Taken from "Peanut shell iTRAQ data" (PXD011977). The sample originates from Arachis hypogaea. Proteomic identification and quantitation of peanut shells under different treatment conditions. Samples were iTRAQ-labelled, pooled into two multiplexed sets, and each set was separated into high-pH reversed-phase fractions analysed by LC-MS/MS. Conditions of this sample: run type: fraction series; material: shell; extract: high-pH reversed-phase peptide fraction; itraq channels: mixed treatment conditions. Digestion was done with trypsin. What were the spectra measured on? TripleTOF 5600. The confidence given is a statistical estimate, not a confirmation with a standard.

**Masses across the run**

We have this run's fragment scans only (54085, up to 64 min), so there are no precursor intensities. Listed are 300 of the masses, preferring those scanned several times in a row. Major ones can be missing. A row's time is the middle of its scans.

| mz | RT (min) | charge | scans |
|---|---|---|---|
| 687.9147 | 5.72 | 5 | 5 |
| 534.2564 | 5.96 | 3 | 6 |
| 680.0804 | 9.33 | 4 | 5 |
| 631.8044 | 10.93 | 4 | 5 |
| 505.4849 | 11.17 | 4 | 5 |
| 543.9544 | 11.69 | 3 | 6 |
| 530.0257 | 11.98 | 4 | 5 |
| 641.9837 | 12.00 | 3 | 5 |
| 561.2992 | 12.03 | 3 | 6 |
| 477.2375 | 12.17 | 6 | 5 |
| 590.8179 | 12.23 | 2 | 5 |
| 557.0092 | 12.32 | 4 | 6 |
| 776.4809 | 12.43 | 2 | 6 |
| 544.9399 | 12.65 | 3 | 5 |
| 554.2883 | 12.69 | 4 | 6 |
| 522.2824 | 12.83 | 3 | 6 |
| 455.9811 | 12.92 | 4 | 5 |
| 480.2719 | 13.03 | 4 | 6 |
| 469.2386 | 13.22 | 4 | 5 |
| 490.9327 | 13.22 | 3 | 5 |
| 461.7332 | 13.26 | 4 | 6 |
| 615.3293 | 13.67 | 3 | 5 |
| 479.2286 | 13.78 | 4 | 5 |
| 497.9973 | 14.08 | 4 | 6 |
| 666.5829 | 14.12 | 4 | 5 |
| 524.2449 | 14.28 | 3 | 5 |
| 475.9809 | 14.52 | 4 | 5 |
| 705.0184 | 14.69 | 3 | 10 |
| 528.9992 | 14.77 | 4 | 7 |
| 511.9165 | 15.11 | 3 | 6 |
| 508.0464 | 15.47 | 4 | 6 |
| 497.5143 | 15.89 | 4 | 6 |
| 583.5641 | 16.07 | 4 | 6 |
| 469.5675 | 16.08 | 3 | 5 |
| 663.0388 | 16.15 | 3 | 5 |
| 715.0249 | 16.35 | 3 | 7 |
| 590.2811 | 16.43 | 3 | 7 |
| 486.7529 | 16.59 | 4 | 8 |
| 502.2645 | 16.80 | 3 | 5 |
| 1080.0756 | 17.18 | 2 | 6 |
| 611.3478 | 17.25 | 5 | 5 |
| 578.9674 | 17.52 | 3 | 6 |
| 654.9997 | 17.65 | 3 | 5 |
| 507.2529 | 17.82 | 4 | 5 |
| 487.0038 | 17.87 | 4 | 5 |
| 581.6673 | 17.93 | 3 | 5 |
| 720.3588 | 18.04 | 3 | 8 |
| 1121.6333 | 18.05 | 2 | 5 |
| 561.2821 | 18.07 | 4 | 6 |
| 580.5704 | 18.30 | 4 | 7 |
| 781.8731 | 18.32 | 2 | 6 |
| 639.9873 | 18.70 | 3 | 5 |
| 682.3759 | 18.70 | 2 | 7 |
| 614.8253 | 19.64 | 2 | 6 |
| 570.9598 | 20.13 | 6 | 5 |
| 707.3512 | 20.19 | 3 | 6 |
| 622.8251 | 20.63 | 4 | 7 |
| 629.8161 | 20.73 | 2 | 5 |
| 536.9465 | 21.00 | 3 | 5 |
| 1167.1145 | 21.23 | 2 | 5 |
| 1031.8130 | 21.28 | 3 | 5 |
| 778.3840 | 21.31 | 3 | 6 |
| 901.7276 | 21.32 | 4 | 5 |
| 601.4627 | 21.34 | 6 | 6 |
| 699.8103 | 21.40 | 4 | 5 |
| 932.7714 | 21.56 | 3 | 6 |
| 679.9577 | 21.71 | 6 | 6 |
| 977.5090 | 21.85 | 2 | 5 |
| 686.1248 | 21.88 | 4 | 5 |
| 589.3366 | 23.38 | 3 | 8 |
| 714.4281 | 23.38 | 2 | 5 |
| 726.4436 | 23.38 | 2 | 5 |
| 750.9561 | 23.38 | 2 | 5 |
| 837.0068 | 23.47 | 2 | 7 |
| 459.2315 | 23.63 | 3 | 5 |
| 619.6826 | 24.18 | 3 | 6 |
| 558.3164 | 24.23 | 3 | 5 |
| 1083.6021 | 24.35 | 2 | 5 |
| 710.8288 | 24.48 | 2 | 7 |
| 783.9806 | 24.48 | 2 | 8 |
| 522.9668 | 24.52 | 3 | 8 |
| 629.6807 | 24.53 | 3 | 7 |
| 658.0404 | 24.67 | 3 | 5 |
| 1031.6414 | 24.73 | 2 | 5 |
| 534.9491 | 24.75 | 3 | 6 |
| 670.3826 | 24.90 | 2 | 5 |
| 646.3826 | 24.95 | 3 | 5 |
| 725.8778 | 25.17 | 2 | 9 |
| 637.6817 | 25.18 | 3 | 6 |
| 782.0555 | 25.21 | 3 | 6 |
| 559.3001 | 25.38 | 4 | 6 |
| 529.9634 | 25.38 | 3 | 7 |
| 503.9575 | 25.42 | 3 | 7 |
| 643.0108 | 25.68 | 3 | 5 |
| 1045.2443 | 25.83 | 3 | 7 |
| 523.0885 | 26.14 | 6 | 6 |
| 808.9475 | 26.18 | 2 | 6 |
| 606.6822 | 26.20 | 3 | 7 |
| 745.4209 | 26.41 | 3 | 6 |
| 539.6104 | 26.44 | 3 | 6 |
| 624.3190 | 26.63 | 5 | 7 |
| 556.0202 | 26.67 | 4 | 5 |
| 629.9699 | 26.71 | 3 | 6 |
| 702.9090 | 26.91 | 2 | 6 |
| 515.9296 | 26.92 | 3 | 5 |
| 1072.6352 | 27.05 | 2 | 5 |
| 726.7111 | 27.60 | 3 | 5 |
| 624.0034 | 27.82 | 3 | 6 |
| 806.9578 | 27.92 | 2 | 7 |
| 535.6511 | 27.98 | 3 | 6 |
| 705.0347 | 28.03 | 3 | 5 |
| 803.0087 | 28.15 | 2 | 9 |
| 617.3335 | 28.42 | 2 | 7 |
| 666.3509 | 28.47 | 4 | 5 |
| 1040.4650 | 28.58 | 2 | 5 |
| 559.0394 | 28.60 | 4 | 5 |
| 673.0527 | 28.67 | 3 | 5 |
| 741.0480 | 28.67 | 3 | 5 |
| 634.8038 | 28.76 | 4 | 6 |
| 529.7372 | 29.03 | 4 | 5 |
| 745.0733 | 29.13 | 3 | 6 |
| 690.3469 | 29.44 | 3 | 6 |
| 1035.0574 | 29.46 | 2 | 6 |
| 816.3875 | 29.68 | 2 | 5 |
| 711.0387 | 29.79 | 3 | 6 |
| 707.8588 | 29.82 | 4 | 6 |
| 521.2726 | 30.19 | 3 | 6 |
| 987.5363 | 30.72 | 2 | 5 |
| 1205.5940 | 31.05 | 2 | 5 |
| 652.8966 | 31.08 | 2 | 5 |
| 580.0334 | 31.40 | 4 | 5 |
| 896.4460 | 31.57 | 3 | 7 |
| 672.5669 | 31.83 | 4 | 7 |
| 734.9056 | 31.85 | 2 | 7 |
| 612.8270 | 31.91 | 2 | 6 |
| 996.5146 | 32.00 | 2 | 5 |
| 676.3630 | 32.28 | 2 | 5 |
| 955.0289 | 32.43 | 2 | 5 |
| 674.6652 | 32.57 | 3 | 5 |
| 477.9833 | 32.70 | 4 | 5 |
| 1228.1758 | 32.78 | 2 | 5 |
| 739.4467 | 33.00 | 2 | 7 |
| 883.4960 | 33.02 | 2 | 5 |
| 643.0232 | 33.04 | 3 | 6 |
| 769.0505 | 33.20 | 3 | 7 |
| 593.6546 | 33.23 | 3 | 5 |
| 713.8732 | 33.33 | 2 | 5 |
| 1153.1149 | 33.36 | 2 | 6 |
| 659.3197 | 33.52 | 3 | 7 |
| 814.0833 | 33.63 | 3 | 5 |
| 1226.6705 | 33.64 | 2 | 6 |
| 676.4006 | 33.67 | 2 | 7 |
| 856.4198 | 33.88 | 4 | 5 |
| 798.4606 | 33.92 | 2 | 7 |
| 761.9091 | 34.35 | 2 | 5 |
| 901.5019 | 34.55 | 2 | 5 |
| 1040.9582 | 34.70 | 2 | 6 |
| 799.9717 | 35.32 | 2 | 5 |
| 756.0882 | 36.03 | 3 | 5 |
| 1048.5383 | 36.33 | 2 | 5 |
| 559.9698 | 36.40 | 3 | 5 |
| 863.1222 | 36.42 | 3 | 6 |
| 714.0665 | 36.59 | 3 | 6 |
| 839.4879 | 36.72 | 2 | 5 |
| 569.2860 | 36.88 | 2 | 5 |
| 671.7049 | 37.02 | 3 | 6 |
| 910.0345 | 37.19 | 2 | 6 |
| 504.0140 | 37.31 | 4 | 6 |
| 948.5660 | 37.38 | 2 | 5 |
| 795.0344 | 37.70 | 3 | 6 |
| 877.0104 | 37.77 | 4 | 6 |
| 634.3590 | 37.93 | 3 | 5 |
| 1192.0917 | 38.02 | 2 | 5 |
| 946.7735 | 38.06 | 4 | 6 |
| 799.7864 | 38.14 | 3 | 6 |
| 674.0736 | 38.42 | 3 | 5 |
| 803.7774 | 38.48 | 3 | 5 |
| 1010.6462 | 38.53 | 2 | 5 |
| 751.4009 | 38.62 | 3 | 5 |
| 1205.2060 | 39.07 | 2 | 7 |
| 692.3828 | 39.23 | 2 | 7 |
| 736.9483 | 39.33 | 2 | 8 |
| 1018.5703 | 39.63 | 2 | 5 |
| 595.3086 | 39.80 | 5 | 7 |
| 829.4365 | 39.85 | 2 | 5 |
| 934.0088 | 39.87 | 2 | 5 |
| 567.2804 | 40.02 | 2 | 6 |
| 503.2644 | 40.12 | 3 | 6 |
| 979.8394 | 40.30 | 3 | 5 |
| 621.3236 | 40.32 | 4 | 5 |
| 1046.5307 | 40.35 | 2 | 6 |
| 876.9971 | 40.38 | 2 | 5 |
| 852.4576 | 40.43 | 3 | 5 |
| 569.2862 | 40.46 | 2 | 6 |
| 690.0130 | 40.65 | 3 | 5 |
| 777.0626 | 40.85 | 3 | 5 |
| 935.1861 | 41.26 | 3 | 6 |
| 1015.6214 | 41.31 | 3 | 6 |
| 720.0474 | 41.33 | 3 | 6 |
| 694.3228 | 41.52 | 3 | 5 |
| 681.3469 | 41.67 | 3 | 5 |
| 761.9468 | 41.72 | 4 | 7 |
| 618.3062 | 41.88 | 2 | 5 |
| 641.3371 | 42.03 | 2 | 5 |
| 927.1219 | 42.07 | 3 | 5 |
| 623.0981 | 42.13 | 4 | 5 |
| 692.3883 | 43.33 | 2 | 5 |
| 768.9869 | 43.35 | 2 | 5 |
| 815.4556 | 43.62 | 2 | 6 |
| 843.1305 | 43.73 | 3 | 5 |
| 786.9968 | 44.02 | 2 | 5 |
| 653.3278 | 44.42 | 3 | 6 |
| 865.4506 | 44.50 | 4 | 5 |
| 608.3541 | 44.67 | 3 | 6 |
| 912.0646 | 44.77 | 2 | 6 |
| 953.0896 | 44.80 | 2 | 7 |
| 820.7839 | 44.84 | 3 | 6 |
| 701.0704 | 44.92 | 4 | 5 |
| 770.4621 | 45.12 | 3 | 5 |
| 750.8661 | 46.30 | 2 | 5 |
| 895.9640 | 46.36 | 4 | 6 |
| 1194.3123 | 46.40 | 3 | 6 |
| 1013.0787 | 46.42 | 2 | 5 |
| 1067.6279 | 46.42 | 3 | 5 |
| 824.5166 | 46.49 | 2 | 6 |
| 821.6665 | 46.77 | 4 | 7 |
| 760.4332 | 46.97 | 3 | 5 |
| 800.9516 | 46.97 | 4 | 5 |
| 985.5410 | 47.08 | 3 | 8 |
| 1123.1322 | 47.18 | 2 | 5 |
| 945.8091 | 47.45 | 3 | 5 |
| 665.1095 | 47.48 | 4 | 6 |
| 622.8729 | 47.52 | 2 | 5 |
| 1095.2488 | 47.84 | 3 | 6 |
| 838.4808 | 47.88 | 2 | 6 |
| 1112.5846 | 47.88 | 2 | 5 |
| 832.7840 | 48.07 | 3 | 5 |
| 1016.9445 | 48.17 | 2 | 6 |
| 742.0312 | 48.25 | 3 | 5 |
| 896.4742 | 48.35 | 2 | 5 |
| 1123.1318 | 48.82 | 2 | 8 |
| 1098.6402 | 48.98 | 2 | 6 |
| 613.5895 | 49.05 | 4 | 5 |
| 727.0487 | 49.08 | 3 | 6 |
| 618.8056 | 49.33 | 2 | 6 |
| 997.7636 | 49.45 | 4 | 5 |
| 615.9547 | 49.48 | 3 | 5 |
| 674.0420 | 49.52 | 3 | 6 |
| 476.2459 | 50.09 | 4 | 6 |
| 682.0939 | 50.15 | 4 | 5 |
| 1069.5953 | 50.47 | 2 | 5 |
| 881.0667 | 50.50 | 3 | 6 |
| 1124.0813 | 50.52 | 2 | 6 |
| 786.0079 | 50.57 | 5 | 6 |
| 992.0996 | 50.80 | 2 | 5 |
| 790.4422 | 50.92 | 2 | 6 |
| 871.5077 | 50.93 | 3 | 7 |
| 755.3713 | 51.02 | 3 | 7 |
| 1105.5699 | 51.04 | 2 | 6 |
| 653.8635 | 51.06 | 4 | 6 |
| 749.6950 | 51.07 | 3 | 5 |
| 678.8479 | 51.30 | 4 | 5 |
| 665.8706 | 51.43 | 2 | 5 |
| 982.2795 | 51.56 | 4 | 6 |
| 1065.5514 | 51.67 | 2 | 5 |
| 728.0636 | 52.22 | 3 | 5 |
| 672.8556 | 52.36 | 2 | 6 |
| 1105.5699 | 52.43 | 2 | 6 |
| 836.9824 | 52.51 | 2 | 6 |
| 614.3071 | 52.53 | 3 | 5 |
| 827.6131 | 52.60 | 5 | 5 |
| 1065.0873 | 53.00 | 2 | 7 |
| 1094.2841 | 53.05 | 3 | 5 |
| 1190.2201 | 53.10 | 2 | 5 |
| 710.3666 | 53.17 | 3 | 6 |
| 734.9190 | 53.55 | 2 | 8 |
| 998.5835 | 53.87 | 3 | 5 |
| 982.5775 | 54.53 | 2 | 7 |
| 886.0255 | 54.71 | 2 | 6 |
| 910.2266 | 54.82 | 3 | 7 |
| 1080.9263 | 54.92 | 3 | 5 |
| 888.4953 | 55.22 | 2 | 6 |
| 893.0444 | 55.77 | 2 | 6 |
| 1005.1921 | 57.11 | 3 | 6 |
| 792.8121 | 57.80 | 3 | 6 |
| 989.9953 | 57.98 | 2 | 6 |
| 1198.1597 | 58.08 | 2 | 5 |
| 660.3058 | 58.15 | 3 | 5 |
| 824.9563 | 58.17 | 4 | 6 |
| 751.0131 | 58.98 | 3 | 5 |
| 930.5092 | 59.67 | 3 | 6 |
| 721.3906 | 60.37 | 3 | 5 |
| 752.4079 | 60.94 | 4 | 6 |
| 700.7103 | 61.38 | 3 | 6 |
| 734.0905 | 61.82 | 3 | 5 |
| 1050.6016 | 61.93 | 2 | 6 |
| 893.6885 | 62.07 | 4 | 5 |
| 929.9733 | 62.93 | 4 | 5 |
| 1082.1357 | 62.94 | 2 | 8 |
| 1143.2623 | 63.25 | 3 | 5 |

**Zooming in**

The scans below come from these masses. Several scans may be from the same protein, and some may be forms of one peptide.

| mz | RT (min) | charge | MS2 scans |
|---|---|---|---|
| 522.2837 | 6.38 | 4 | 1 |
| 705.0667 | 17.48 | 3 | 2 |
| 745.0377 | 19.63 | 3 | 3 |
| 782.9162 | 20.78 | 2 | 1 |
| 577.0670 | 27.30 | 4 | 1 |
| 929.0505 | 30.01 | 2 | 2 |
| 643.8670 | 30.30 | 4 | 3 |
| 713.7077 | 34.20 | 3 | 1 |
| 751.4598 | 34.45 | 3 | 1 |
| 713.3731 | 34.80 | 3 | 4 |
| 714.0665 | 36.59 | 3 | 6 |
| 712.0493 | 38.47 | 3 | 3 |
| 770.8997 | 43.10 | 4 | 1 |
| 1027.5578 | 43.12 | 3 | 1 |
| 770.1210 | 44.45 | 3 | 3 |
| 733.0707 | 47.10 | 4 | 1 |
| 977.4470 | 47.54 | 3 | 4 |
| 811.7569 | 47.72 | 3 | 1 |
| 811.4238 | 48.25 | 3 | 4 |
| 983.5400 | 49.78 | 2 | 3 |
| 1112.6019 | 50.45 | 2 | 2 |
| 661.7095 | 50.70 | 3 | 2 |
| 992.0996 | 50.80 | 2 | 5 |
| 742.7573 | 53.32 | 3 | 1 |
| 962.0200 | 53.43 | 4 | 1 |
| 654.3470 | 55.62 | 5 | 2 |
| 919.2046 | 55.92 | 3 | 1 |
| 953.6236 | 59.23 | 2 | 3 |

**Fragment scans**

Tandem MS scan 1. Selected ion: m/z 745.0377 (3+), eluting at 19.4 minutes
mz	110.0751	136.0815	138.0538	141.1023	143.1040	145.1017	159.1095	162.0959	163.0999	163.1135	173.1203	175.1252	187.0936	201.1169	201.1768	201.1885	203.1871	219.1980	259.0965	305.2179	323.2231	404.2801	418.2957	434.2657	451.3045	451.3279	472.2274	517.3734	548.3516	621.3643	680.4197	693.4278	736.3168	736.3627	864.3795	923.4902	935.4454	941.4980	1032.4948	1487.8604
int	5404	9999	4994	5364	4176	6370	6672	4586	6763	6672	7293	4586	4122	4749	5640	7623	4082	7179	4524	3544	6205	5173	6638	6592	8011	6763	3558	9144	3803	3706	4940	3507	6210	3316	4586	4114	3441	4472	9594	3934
Proposed sequence: [+304.2054]-IVYSSSPYPAQGGGGGFER (fairly confident, 90%)
Peak annotations: 1032.4948 [y11] | 517.3734 [b2] | 418.2957 [b1] | 680.4197 [b3] | 864.3795 [y9] | 935.4454 [y10]

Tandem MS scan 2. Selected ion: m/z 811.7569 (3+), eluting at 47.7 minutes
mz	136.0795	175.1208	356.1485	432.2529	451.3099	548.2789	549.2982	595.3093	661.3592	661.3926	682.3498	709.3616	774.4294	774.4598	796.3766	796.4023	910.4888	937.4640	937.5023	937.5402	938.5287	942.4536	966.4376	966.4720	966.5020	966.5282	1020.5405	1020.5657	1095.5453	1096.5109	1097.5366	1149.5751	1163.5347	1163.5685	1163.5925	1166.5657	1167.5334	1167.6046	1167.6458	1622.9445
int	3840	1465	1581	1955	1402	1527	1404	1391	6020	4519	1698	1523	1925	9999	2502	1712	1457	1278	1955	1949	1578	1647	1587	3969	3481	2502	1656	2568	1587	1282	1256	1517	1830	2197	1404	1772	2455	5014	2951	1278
Proposed sequence: [+304.2054]-ENLLYTEVAEGINSYGVTR picked at isotope +1 (fairly confident, 90%)
Peak annotations: 774.4598 [b4] | 1167.6046 [b7] | 661.3926 [b3] | 966.5020 [y9] | 1020.5657 [b6-H2O] | 432.2529 [y4] | 937.5402 [b5] | 1166.5657 [y11] | 796.4023 [y7] | 682.3498 [y6] | 1095.5453 [y10] | 548.2789 [y10++] | 1149.5751 [y11-NH3] | 175.1208 [y1] | 595.3093 [y5]

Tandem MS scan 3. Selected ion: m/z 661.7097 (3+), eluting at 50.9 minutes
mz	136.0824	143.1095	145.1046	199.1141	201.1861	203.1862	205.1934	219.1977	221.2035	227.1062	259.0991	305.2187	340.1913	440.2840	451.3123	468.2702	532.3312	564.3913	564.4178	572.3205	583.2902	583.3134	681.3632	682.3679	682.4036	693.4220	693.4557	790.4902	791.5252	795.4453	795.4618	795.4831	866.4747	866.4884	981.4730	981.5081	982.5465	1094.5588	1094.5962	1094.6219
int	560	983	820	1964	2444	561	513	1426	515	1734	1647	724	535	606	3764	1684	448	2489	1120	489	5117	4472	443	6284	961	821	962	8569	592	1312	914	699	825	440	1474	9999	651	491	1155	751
Proposed sequence: [+304.2054]-YDVLADIVPEIK[+304.2054] (confident, 99%)
Peak annotations: 981.5081 [b6] | 790.4902 [y4] | 682.3679 [b3] | 583.3134 [b2] | 451.3123 [y1] | 564.3913 [y2] | 468.2702 [b1] | 1094.5962 [b7] | 693.4557 [y3] | 795.4618 [b4] | 440.2840 [a1] | 866.4884 [b5]

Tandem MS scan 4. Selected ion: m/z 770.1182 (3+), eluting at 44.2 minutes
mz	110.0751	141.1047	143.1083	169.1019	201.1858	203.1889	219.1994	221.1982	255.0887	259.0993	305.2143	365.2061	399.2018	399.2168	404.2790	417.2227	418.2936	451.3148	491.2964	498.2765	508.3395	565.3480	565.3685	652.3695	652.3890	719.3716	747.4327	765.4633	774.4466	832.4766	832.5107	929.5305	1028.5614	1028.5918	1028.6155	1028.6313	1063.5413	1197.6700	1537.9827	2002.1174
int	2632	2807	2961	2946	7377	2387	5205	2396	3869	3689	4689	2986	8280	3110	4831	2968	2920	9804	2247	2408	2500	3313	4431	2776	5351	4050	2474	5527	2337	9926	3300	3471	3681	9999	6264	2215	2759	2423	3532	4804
Proposed sequence: [+304.2054]-VSPMLPVPAFTVISGGK[+304.2054] (confident, 99%)
Peak annotations: 832.4766 [b5] | 451.3148 [y1] | 1028.6155 [b7] | 765.4633 [y5] | 652.3890 [y4] | 404.2790 [b1] | 565.3685 [y3] | 929.5305 [b6] | 508.3395 [y2]

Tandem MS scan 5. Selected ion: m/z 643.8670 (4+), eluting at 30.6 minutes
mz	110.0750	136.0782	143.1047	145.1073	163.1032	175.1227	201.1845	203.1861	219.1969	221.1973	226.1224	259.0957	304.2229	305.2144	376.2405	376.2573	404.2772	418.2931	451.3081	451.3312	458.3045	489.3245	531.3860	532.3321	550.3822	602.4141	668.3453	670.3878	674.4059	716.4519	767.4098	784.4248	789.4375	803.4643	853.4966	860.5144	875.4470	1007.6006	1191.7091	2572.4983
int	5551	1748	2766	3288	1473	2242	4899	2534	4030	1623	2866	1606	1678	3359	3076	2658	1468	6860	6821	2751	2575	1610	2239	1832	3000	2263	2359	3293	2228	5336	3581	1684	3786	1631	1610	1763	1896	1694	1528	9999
Proposed sequence: [+304.2054]-LLANHPQFGVALLTADRK[+304.2054] (fairly confident, 90%)
Peak annotations: 2572.4983 [prec] | 418.2931 [b1] | 451.3081 [y1] | 716.4519 [b4] | 602.4141 [b3] | 531.3860 [b2] | 674.4059 [y10++] | 860.5144 [y13++] | 1007.6006 [y6] | 803.4643 [y12-NH3++] | 853.4966 [b5] | 1191.7091 [y8]

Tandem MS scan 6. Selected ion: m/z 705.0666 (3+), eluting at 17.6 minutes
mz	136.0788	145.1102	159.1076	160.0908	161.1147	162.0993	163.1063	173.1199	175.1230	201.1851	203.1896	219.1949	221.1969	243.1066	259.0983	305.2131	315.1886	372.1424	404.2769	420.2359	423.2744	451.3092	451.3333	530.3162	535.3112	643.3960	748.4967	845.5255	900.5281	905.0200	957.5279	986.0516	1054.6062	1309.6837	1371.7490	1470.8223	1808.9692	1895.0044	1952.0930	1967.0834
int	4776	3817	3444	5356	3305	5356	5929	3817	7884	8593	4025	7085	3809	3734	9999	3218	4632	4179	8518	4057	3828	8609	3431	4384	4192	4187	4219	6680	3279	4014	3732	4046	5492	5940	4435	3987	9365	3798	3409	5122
Proposed sequence: [+304.2054]-VMLRPASPGTGVIAGGAVR (fairly confident, 90%)
Peak annotations: 404.2769 [b1] | 1054.6062 [y12] | 1371.7490 [b11] | 530.3162 [b7++] | 535.3112 [b2] | 643.3960 [y7] | 1470.8223 [b12] | 957.5279 [y11] | 900.5281 [y10] | 305.2131 [intact tag]

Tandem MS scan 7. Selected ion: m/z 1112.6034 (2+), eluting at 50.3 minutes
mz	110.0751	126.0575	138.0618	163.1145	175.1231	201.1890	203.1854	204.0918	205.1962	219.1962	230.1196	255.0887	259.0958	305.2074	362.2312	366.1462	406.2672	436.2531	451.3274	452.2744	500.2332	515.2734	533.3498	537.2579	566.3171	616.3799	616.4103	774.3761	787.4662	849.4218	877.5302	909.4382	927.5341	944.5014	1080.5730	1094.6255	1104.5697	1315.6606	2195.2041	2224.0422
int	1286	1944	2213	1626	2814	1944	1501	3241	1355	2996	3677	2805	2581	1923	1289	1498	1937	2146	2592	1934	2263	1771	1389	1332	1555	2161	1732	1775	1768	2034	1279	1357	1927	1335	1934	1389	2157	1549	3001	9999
Proposed sequence: [+304.2054]-FNIQVSNLTQFLPQDR (tentative, 40%) / [+304.2054]-MVYLAGYRTVIGFHHR (doubtful, 5%)
The fragments do not clearly separate these candidates.
Peak annotations (best match): 452.2744 [b1] | 566.3171 [b2]

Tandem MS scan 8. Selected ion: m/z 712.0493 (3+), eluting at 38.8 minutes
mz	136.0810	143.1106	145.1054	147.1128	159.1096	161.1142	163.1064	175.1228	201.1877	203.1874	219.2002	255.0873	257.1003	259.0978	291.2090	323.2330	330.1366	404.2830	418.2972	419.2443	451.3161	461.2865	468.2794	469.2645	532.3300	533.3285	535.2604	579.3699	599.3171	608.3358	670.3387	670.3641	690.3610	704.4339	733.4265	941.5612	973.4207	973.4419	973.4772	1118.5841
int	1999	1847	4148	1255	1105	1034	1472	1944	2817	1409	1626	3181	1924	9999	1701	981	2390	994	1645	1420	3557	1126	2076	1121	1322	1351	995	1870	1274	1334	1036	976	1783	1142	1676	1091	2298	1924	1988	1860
Proposed sequence: [+304.2054]-YMATSDLLNELQK[+304.2054] (confident, 99%)
Peak annotations: 451.3161 [y1] | 468.2794 [b1] | 973.4772 [b6] | 579.3699 [y2] | 599.3171 [b2] | 670.3641 [b3]

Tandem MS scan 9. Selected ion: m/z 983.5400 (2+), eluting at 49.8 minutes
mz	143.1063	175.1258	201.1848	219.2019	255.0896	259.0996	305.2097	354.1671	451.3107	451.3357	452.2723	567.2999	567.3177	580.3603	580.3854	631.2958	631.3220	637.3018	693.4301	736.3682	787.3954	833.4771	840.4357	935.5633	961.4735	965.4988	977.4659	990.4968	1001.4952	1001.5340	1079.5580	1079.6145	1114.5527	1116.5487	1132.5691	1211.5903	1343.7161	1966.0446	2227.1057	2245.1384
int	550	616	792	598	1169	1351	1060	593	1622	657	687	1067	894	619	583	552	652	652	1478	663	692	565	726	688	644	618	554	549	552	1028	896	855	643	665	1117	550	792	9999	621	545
Proposed sequence: [+304.2054]-FDAVLDTIGVPETER (fairly confident, 90%)
Peak annotations: 567.2999 [b2] | 305.2097 [intact tag] | 1001.5340 [y9] | 787.3954 [y7] | 452.2723 [b1] | 1116.5487 [y10] | 965.4988 [b6] | 631.2958 [y5]

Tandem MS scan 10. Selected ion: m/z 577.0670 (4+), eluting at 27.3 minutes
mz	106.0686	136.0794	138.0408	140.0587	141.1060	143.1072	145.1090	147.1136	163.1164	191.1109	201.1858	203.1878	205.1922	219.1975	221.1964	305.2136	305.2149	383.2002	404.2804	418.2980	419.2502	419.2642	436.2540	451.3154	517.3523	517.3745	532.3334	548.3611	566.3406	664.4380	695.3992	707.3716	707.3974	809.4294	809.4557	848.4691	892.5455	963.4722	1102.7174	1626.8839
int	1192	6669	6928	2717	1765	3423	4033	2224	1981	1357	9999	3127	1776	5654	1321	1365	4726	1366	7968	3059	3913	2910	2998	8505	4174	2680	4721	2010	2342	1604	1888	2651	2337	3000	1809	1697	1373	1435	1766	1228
Proposed sequence: no reliable match

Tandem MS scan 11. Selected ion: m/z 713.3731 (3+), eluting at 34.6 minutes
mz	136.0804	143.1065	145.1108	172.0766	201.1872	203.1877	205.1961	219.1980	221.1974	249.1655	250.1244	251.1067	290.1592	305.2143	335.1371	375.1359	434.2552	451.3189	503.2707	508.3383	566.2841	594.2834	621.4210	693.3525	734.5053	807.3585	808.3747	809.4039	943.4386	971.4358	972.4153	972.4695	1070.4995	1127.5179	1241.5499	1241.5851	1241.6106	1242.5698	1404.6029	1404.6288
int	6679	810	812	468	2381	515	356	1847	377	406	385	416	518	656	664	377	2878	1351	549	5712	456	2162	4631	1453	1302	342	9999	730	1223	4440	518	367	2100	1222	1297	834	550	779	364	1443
Proposed sequence: [+304.2054]-EC[+57.0215]VDYVGNYLLGK[+304.2054] (confident, 99%)
Peak annotations: 808.3747 [b4] | 508.3383 [y2] | 621.4210 [y3] | 971.4358 [b5] | 434.2552 [b1] | 594.2834 [b2] | 1070.4995 [b6] | 693.3525 [b3] | 1404.6288 [b9] | 451.3189 [y1] | 734.5053 [y4] | 1127.5179 [b7] | 1241.5851 [b8] | 566.2841 [a2]

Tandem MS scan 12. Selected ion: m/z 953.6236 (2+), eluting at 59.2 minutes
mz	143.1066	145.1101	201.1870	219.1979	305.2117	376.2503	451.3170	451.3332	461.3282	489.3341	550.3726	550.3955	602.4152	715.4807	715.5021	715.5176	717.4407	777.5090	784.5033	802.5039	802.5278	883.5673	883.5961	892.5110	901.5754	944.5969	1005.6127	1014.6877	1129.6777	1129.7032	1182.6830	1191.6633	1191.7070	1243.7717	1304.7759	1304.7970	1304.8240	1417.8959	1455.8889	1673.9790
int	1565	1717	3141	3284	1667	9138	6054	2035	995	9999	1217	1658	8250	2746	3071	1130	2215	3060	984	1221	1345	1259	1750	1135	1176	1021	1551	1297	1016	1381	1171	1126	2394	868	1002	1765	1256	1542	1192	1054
Proposed sequence: [+304.2054]-AIIISVIDNLVK[+304.2054] (confident, 99%)
Peak annotations: 489.3341 [b2] | 376.2503 [b1] | 602.4152 [b3] | 451.3170 [y1] | 715.5021 [b4] | 777.5090 [y4] | 1191.7070 [y8] | 1304.7970 [y9] | 883.5961 [b6-H2O] | 305.2117 [intact tag] | 550.3955 [y2] | 1005.6127 [y6] | 1417.8959 [y10] | 1129.7032 [b8] | 802.5278 [b5] | 1014.6877 [b7] | 1455.8889 [b11] | 944.5969 [prec-H2O++] | 1243.7717 [b9]

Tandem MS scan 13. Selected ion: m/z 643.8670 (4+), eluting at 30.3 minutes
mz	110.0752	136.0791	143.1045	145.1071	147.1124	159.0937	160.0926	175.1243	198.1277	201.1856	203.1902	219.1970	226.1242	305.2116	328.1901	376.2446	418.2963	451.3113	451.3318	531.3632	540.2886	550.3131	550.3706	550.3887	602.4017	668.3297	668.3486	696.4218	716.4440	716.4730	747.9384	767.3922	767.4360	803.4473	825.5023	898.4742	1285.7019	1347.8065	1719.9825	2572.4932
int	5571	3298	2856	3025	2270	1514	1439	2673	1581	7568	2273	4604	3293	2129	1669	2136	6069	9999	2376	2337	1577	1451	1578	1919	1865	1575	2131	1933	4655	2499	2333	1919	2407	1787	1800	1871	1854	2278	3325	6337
Same precursor as scan 5 and at about the same time. Shared peaks include scan 5's b1, b3, b4 and y1.
Proposed sequence: [+304.2054]-LLANHPQFGVALLTADRK[+304.2054] (fairly confident, 90%)
Peak annotations: 451.3113 [y1] | 2572.4932 [prec] | 418.2963 [b1] | 716.4440 [b4] | 1719.9825 [y13] | 747.9384 [y11++] | 1347.8065 [y10] | 602.4017 [b3] | 803.4473 [y12-NH3++]

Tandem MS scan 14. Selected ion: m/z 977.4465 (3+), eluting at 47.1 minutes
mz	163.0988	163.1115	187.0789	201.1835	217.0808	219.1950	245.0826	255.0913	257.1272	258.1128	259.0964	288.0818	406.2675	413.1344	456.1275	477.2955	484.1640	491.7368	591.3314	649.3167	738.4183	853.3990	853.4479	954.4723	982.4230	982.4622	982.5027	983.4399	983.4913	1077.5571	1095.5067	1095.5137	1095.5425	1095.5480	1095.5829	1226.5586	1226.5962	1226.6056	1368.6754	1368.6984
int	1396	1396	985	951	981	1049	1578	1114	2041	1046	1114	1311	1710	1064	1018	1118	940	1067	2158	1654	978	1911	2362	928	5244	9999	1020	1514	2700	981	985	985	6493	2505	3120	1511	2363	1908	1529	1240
Proposed sequence: [+304.2054]-TANFDELM[+15.9949]AAAAAEGGENGDVEENNA (fairly confident, 90%)
Peak annotations: 982.4622 [b6] | 1095.5480 [b7] | 853.4479 [b5] | 591.3314 [b3] | 406.2675 [b1] | 477.2955 [b2] | 1077.5571 [b7-H2O] | 738.4183 [b4]

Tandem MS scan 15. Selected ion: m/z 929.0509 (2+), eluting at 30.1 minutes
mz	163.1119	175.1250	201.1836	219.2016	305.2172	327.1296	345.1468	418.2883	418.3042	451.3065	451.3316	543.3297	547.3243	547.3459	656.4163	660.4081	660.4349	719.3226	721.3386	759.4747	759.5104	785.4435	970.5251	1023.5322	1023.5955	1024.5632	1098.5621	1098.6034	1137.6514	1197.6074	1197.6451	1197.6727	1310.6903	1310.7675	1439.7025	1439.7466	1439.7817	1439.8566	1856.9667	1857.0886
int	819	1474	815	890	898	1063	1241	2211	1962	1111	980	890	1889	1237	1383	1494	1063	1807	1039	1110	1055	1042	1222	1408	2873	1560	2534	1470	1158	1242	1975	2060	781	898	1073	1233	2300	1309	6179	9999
Proposed sequence: [+304.2054]-IEIVGANAELPVTAR (confident, 99%)
Peak annotations: 1857.0886 [prec] | 1439.7817 [y14] | 1197.6451 [y12] | 418.3042 [b1] | 1024.5632 [y10-NH3] | 1098.6034 [y11] | 656.4163 [y6] | 547.3459 [b2] | 970.5251 [y9] | 660.4349 [b3] | 759.5104 [b4] | 785.4435 [y7] | 305.2172 [intact tag] | 1310.7675 [y13] | 543.3297 [y5]

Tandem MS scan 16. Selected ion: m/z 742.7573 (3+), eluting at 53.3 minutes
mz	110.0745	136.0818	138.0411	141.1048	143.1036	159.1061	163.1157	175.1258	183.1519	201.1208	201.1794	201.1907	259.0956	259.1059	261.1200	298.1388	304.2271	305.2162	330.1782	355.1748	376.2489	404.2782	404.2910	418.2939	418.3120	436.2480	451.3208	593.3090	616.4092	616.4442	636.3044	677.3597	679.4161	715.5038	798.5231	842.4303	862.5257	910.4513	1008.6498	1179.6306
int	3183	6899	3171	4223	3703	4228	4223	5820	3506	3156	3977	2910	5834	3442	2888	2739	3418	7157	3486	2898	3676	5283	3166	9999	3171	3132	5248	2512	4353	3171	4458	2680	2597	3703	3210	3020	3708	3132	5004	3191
Proposed sequence: [+304.2054]-VVLVM[+15.9949]ESVADALVEK[+304.2054] (fairly confident, 90%)
Peak annotations: 404.2782 [b1] | 451.3208 [y1] | 862.5257 [b5] | 715.5038 [b4] | 616.4442 [b3] | 679.4161 [y3]

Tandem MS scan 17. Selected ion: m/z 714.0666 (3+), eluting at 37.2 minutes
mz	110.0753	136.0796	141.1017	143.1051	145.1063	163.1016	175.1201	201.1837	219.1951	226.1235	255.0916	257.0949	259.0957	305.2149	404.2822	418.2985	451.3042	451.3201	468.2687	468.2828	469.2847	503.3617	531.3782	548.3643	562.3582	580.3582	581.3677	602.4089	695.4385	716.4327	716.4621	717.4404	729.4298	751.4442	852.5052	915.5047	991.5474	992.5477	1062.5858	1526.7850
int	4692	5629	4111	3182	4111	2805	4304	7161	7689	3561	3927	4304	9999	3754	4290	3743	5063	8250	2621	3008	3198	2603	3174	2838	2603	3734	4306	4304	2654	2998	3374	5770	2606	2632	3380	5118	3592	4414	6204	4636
Compared with scan 5, the neutral mass is about 432.26 Da lighter. Recurring here: scan 5's b1, b2, b3 and b4.
Proposed sequence: [+304.2054]-LLANHPQFGVALLTADR (fairly confident, 90%)
Peak annotations: 1062.5858 [y10] | 175.1201 [y1] | 602.4089 [b3] | 305.2149 [intact tag] | 418.2985 [b1] | 716.4621 [b4] | 531.3782 [b2]

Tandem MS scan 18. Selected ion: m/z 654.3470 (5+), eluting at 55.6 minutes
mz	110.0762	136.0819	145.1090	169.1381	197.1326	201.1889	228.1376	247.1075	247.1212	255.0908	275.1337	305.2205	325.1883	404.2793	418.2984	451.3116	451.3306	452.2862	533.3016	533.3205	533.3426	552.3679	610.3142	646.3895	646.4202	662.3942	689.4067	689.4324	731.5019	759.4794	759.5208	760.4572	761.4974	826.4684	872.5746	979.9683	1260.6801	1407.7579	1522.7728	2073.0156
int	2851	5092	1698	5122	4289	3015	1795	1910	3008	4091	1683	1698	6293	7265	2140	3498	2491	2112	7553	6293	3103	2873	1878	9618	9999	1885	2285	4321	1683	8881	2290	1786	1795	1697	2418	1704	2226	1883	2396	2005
Proposed sequence: [+304.2054]-VELLLPVQIGDYTDFFSSLHHTK[+304.2054] (confident, 99%)
Peak annotations: 646.4202 [b3] | 759.4794 [b4] | 404.2793 [b1] | 533.3205 [b2] | 689.4324 [y3] | 451.3116 [y1] | 552.3679 [y2] | 872.5746 [b5] | 1522.7728 [y10] | 1260.6801 [y8] | 1407.7579 [y9] | 610.3142 [int. PVQIGD] | 979.9683 [y14++] | 826.4684 [y4]

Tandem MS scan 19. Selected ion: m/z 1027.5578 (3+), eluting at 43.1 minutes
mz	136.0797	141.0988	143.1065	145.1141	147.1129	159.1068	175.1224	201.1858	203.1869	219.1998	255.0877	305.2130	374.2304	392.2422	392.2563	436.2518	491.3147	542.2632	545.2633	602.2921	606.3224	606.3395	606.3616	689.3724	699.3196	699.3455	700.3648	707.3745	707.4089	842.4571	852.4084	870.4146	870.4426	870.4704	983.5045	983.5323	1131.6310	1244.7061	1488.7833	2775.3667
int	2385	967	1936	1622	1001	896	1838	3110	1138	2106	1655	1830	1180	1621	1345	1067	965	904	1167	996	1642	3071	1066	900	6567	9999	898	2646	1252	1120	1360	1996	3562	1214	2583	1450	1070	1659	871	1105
Proposed sequence: [+304.2054]-SVDTYIFALYDEDLK[+304.2054]PGPGSER (confident, 99%)
Peak annotations: 699.3455 [y7] | 870.4426 [b5] | 606.3395 [b3] | 707.3745 [b4] | 175.1224 [y1] | 305.2130 [intact tag] | 1244.7061 [y9] | 392.2422 [b1] | 983.5323 [b6] | 545.2633 [y5] | 1131.6310 [y8] | 602.2921 [y6] | 491.3147 [b2] | 689.3724 [b4-H2O] | 1488.7833 [y11]

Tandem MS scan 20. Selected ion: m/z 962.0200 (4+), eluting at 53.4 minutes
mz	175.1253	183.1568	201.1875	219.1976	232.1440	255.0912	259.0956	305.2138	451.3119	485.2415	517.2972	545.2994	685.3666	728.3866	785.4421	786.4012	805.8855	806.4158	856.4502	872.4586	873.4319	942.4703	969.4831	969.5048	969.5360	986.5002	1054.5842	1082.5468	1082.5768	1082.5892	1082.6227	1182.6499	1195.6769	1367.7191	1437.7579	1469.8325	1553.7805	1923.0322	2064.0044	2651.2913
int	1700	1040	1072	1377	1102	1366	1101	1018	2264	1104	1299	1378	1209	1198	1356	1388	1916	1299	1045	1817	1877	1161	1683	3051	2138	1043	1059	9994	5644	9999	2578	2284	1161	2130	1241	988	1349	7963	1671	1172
Proposed sequence: [+304.2054]-HAGDLGNIVANADGVAEATIVDNQIPLSGPNSVVGR (tentative, 60%)
Peak annotations: 1082.5892 [b8] | 969.5048 [b7] | 872.4586 [y9] | 2064.0044 [b19-NH3] | 785.4421 [y8] | 1437.7579 [b12] | 685.3666 [b4] | 1195.6769 [y12] | 232.1440 [y2] | 305.2138 [intact tag]

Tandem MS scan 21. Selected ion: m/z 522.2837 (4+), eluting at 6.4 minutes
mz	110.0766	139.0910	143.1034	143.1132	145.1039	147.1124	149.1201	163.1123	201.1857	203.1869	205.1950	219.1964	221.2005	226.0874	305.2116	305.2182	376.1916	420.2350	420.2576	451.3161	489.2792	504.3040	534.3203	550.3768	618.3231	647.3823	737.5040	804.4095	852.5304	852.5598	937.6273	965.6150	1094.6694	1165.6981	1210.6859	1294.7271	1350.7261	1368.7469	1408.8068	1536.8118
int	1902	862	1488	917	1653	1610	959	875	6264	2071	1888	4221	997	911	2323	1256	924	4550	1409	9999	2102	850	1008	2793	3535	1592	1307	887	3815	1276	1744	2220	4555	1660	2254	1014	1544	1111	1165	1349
Proposed sequence: [+304.2054]-K[+304.2054]EETNASVELNSR picked at isotope +1 (fairly confident, 95%)
Peak annotations: 618.3231 [y5] | 305.2116 [intact tag] | 1210.6859 [b5] | 489.2792 [y4] | 1350.7261 [b7-H2O] | 737.5040 [b1] | 1368.7469 [b7] | 376.1916 [y3] | 804.4095 [y7]

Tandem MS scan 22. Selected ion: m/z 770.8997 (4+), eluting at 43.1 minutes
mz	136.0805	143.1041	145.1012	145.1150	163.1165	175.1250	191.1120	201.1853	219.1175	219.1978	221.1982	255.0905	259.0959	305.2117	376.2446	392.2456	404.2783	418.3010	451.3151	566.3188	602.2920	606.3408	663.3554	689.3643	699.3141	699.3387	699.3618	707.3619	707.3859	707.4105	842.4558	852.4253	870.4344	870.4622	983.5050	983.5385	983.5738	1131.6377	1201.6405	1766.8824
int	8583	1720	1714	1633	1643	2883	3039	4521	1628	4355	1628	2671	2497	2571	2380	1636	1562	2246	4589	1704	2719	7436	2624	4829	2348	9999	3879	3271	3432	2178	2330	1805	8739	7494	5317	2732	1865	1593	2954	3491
Same neutral mass as scan 19, in a different charge state and at about the same time. The peaks in common include scan 19's b1, b3, b4, b5, b6, y6, y7 and y8.
Proposed sequence: [+304.2054]-SVDTYIFALYDEDLK[+304.2054]PGPGSER (fairly confident, 90%)
Peak annotations: 699.3387 [y7] | 870.4622 [b5] | 606.3408 [b3] | 689.3643 [b4-H2O] | 1766.8824 [y13] | 707.3859 [b4] | 1201.6405 [b8] | 983.5385 [b6] | 602.2920 [y6] | 305.2117 [intact tag] | 842.4558 [a5] | 852.4253 [b5-H2O] | 566.3188 [y8++] | 392.2456 [b1] | 1131.6377 [y8]

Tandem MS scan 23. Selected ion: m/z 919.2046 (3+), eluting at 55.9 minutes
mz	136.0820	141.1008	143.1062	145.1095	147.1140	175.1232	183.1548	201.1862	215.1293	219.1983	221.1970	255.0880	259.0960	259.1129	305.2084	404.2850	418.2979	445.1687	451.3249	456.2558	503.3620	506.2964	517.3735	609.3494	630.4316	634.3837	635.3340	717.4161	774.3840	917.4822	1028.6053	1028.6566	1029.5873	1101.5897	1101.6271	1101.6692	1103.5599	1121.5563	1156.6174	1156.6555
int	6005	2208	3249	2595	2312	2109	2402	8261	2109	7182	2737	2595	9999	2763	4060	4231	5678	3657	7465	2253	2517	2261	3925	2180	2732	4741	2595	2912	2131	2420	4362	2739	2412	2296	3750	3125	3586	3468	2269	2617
Proposed sequence: [+304.2054]-LVLENLDLQGSIQPLTSLTQLR (fairly confident, 90%)
Peak annotations: 418.2979 [b1] | 1028.6053 [y9] | 305.2084 [intact tag] | 517.3735 [b2] | 1101.6271 [b7] | 717.4161 [y6] | 1156.6555 [y10] | 506.2964 [y9-NH3++]

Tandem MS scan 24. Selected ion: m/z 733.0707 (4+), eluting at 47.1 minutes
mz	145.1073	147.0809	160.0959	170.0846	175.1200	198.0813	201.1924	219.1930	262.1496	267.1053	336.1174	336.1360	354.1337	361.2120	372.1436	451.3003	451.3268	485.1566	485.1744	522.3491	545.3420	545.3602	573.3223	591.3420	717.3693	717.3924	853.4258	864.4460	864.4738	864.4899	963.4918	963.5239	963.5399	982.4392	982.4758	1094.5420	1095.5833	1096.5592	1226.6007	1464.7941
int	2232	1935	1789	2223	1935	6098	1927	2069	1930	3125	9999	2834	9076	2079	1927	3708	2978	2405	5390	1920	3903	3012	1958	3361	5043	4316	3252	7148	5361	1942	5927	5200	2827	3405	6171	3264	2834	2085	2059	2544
Proposed sequence: [+304.2054]-TANFDELMAAAAAEDGENGDIDEQGA (tentative, 60%)
Peak annotations: 982.4758 [b6] | 591.3420 [b3] | 853.4258 [b5] | 1095.5833 [b7] | 1226.6007 [b8] | 573.3223 [b3-H2O]

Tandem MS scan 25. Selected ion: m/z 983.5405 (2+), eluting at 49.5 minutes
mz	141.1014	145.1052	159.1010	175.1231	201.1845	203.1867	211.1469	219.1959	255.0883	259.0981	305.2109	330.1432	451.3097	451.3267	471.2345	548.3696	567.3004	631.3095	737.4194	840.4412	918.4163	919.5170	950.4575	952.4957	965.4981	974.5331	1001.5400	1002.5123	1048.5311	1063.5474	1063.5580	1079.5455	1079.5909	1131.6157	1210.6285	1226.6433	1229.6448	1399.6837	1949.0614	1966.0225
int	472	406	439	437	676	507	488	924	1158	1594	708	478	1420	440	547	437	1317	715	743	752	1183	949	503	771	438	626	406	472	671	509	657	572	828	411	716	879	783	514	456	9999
Proposed sequence: [+304.2054]-FDAVLDTIGVPETER (fairly confident, 90%)
Peak annotations: 1229.6448 [y11] | 737.4194 [b4] | 631.3095 [y5] | 974.5331 [prec-H2O++] | 175.1231 [y1] | 1001.5400 [y9]

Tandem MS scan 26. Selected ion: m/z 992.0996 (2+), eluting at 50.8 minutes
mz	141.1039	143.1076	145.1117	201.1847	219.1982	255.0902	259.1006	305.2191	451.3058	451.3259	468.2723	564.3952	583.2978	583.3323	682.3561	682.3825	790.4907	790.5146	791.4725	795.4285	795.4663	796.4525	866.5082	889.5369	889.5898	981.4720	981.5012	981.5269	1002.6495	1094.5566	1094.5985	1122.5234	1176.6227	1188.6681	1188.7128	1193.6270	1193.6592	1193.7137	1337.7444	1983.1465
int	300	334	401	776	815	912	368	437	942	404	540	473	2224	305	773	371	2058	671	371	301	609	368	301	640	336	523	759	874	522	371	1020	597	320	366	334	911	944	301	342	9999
Same neutral mass as scan 3, at another charge and at about the same time. Recurring here: that scan's b1, b3, b4, b5, b6, b7, y2 and y4.
Proposed sequence: [+304.2054]-YDVLADIVPEIK[+304.2054] (confident, 99%)
Peak annotations: 583.2978 [b2] | 790.4907 [y4] | 1094.5985 [b7] | 1193.6592 [b8] | 981.5269 [b6] | 795.4663 [b4] | 468.2723 [b1] | 1002.6495 [y6] | 564.3952 [y2] | 451.3259 [y1] | 682.3825 [b3] | 1188.7128 [y8] | 866.5082 [b5]

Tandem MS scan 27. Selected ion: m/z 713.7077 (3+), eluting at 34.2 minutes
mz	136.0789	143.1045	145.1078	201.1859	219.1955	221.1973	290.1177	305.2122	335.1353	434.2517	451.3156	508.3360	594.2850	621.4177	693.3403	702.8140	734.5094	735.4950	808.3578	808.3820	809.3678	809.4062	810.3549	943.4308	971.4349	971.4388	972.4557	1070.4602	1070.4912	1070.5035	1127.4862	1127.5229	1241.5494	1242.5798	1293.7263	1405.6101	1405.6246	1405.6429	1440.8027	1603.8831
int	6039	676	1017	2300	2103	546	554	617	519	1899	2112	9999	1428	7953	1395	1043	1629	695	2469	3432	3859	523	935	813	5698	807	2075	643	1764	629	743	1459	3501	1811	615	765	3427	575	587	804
Proposed sequence: [+304.2054]-EC[+57.0215]VDYVGNYLLGK[+304.2054] picked at isotope +1 (tentative, 60%) / [+304.2054]-EC[+57.0215]VDYVGN[+0.9840]YLLGK[+304.2054] (doubtful, 25%)
Either deamidation, or the instrument picked a heavier isotope.
Peak annotations (best match): 508.3360 [y2] | 621.4177 [y3] | 1241.5494 [b8] | 808.3820 [b4] | 451.3156 [y1] | 434.2517 [b1] | 734.5094 [y4] | 1127.5229 [b7] | 594.2850 [b2] | 693.3403 [b3] | 971.4388 [b5] | 1070.5035 [b6] | 305.2122 [intact tag] | 335.1353 [int. GNY]

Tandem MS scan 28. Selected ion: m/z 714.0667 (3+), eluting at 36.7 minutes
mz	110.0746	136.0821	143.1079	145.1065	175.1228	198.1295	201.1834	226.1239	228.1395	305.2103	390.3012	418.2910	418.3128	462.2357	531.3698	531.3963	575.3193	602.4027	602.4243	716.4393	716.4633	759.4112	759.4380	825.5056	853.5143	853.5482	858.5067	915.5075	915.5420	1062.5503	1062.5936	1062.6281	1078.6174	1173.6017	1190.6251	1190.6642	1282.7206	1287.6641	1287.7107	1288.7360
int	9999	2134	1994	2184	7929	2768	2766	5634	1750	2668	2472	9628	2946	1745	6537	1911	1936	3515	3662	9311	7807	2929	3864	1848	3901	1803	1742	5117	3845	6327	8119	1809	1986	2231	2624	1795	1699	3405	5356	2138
The same precursor as scan 17. Shared peaks include scan 17's b1, b4 and y10.
Proposed sequence: [+304.2054]-LLANHPQFGVALLTADR (confident, 99%)
Peak annotations: 418.2910 [b1] | 1062.5936 [y10] | 716.4633 [b4] | 1287.7107 [y12] | 853.5143 [b5] | 759.4380 [y7] | 915.5420 [y9] | 602.4243 [b3] | 390.3012 [a1] | 1078.6174 [b7] | 575.3193 [y5] | 1190.6642 [y11] | 462.2357 [y4] | 858.5067 [y8] | 1282.7206 [b9]

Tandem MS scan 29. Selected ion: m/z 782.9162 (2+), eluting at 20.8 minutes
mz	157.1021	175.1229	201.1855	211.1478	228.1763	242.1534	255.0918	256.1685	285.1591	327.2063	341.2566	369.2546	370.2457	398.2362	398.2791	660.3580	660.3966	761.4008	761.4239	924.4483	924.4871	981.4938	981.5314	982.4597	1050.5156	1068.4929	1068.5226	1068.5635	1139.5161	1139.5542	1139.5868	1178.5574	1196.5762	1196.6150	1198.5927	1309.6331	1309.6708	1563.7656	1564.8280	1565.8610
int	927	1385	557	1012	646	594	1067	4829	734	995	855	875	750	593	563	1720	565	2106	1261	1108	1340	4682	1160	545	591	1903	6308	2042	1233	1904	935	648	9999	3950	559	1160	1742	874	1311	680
Proposed sequence: VGVLGASGYTGSEVLR (confident, 99%)
Peak annotations: 1196.5762 [y12] | 1068.5226 [y10] | 256.1685 [b3] | 981.4938 [y9] | 1139.5542 [y11] | 1309.6708 [y13] | 660.3580 [y6] | 924.4871 [y8] | 1564.8280 [prec] | 761.4239 [y7] | 369.2546 [b4] | 370.2457 [y3-NH3] | 1178.5574 [b13] | 1050.5156 [y10-H2O]

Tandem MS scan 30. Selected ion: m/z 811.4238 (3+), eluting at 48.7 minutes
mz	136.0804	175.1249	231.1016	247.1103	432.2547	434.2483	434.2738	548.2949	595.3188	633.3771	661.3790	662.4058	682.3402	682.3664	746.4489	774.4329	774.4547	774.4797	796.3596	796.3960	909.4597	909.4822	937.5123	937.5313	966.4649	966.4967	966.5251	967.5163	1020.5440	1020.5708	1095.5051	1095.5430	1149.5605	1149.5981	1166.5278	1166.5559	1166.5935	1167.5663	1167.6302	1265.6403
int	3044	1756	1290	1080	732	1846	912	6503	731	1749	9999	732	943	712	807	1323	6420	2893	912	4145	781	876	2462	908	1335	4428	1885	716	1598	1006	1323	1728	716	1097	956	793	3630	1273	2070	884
Proposed sequence: [+304.2054]-ENLLYTEVAEGINSYGVTR (confident, 99%)
Peak annotations: 661.3790 [b3] | 548.2949 [b2] | 774.4547 [b4] | 966.4967 [y9] | 796.3960 [y7] | 1166.5935 [y11] | 1167.6302 [b7] | 434.2483 [b1] | 633.3771 [a3] | 1095.5430 [y10] | 1149.5981 [b7-H2O] | 1020.5708 [b6-H2O] | 682.3402 [y6] | 937.5313 [b5] | 1265.6403 [y12] | 909.4822 [y8] | 432.2547 [y4] | 595.3188 [y5] | 1149.5605 [y11-NH3]

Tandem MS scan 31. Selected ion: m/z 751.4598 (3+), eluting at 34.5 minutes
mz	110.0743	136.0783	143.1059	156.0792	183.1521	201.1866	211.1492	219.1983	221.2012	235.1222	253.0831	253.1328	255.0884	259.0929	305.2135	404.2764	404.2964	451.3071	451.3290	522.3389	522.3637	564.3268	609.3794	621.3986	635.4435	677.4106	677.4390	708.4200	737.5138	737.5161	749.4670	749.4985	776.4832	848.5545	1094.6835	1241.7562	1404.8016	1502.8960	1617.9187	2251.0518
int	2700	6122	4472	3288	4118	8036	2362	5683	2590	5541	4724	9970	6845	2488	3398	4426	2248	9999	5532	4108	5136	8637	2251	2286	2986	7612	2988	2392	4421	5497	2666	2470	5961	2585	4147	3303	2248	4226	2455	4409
Proposed sequence: [+304.2054]-K[+304.2054]PLFFYVNLAK[+304.2054] (fairly confident, 90%)
Peak annotations: 136.0783 [imm. Y] | 522.3637 [y2] | 737.5138 [b1] | 305.2135 [intact tag] | 635.4435 [y3] | 848.5545 [y5] | 621.3986 [b5++]

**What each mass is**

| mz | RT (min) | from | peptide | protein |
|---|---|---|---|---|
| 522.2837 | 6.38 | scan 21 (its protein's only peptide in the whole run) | [+304.2054]-K[+304.2054]EETNASVELNSR picked at isotope +1 | protein disulfide-isomerase (A0A445C4N5) (rests on one peptide) |
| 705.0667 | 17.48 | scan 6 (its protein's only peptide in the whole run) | [+304.2054]-VMLRPASPGTGVIAGGAVR | Small ribosomal subunit protein uS5c (A0A444WYM2) (rests on one peptide) |
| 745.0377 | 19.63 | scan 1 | [+304.2054]-IVYSSSPYPAQGGGGGFER | Putative leucine-rich repeat receptor-like protein kinase (A0A444XW44) |
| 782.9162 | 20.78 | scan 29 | VGVLGASGYTGSEVLR | Semialdehyde dehydrogenase NAD-binding domain-containing protein (A0A445B796) |
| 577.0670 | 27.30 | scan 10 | no label | - |
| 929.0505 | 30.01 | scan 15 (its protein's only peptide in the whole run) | [+304.2054]-IEIVGANAELPVTAR | RRM domain-containing protein (A0A445DQD6) (rests on one peptide) |
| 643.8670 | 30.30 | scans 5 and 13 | [+304.2054]-LLANHPQFGVALLTADRK[+304.2054] | Semialdehyde dehydrogenase NAD-binding domain-containing protein (A0A445B796) |
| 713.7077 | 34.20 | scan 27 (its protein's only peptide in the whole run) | [+304.2054]-EC[+57.0215]VDYVGNYLLGK[+304.2054] picked at isotope +1 (uncertain) | Stem 28 kDa glycoprotein (A0A444XCQ6) (rests on one peptide) |
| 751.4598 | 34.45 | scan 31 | [+304.2054]-K[+304.2054]PLFFYVNLAK[+304.2054] | DNA/RNA-binding protein Alba-like domain-containing protein (A0A444XC06) |
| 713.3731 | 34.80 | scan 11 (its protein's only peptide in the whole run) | [+304.2054]-EC[+57.0215]VDYVGNYLLGK[+304.2054] | Stem 28 kDa glycoprotein (A0A444XCQ6) (rests on one peptide) |
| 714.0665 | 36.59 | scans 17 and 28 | [+304.2054]-LLANHPQFGVALLTADR | Semialdehyde dehydrogenase NAD-binding domain-containing protein (A0A445B796) |
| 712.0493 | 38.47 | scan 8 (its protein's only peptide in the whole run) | [+304.2054]-YMATSDLLNELQK[+304.2054] | Cullin-associated NEDD8-dissociated protein 1 (A0A445EL13) (rests on one peptide) |
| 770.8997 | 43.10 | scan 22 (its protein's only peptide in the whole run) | [+304.2054]-SVDTYIFALYDEDLK[+304.2054]PGPGSER | glucan endo-1,3-beta-D-glucosidase (A0A445CFT6) (rests on one peptide) |
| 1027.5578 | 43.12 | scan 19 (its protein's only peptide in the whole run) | [+304.2054]-SVDTYIFALYDEDLK[+304.2054]PGPGSER | glucan endo-1,3-beta-D-glucosidase (A0A445CFT6) (rests on one peptide) |
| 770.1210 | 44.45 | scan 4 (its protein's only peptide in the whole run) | [+304.2054]-VSPMLPVPAFTVISGGK[+304.2054] | phosphopyruvate hydratase (A0A445C2U0) (rests on one peptide) |
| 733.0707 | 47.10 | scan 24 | [+304.2054]-TANFDELMAAAAAEDGENGDIDEQGA (uncertain) | a variant or close relative of DNA/RNA-binding protein Alba-like domain-containing protein (A0A444XC06), if the peptide is right |
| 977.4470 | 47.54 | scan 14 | [+304.2054]-TANFDELM[+15.9949]AAAAAEGGENGDVEENNA | DNA/RNA-binding protein Alba-like domain-containing protein (A0A444XC06) |
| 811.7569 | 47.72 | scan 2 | [+304.2054]-ENLLYTEVAEGINSYGVTR picked at isotope +1 | Semialdehyde dehydrogenase NAD-binding domain-containing protein (A0A445B796) |
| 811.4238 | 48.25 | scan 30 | [+304.2054]-ENLLYTEVAEGINSYGVTR | Semialdehyde dehydrogenase NAD-binding domain-containing protein (A0A445B796) |
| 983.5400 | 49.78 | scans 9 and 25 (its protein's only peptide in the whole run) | [+304.2054]-FDAVLDTIGVPETER | Enoyl reductase (ER) domain-containing protein (A0A445BYT8) (rests on one peptide) |
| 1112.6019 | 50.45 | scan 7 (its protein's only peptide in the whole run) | [+304.2054]-FNIQVSNLTQFLPQDR (only a guess) | Structural maintenance of chromosomes protein 5 (A0A445BZS6), if the peptide is right (rests on one peptide) |
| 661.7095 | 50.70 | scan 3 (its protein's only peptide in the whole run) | [+304.2054]-YDVLADIVPEIK[+304.2054] | peptidylprolyl isomerase (A0A444YFA4) (rests on one peptide) |
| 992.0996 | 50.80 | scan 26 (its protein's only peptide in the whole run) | [+304.2054]-YDVLADIVPEIK[+304.2054] | peptidylprolyl isomerase (A0A444YFA4) (rests on one peptide) |
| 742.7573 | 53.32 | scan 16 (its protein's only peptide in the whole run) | [+304.2054]-VVLVM[+15.9949]ESVADALVEK[+304.2054] | NADP-dependent glyceraldehyde-3-phosphate dehydrogenase (A0A445AVK1) (rests on one peptide) |
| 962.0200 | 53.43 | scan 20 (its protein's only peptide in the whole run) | [+304.2054]-HAGDLGNIVANADGVAEATIVDNQIPLSGPNSVVGR (uncertain) | Superoxide dismutase [Cu-Zn] (A0A445E4U2), if the peptide is right (rests on one peptide) |
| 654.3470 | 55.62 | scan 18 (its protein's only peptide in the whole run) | [+304.2054]-VELLLPVQIGDYTDFFSSLHHTK[+304.2054] | fumarylacetoacetase (A0A444ZCX7) (rests on one peptide) |
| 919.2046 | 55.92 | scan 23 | [+304.2054]-LVLENLDLQGSIQPLTSLTQLR | Putative leucine-rich repeat receptor-like protein kinase (A0A444XW44) |
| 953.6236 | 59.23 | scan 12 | [+304.2054]-AIIISVIDNLVK[+304.2054] | Semialdehyde dehydrogenase NAD-binding domain-containing protein (A0A445B796) |

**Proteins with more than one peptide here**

- Scans 1 and 23: 2 peptides of Putative leucine-rich repeat receptor-like protein kinase (Ahy_B09g099871, A0A444XW44). These scans cover residues 74-95 and 335-353 of its 678 residues.
- Scans 2, 5, 12, 13, 17, 28, 29 and 30: 5 peptides of Semialdehyde dehydrogenase NAD-binding domain-containing protein (Ahy_A10g049498, A0A445B796). These scans cover residues 43-76, 227-245 and 371-382 of its 411 residues.
- Scans 14 and 31: 2 peptides of DNA/RNA-binding protein Alba-like domain-containing protein (Ahy_B09g094721, A0A444XC06). These scans cover residues 29-39 and 126-151 of its 151 residues. Scan 24 may belong here too.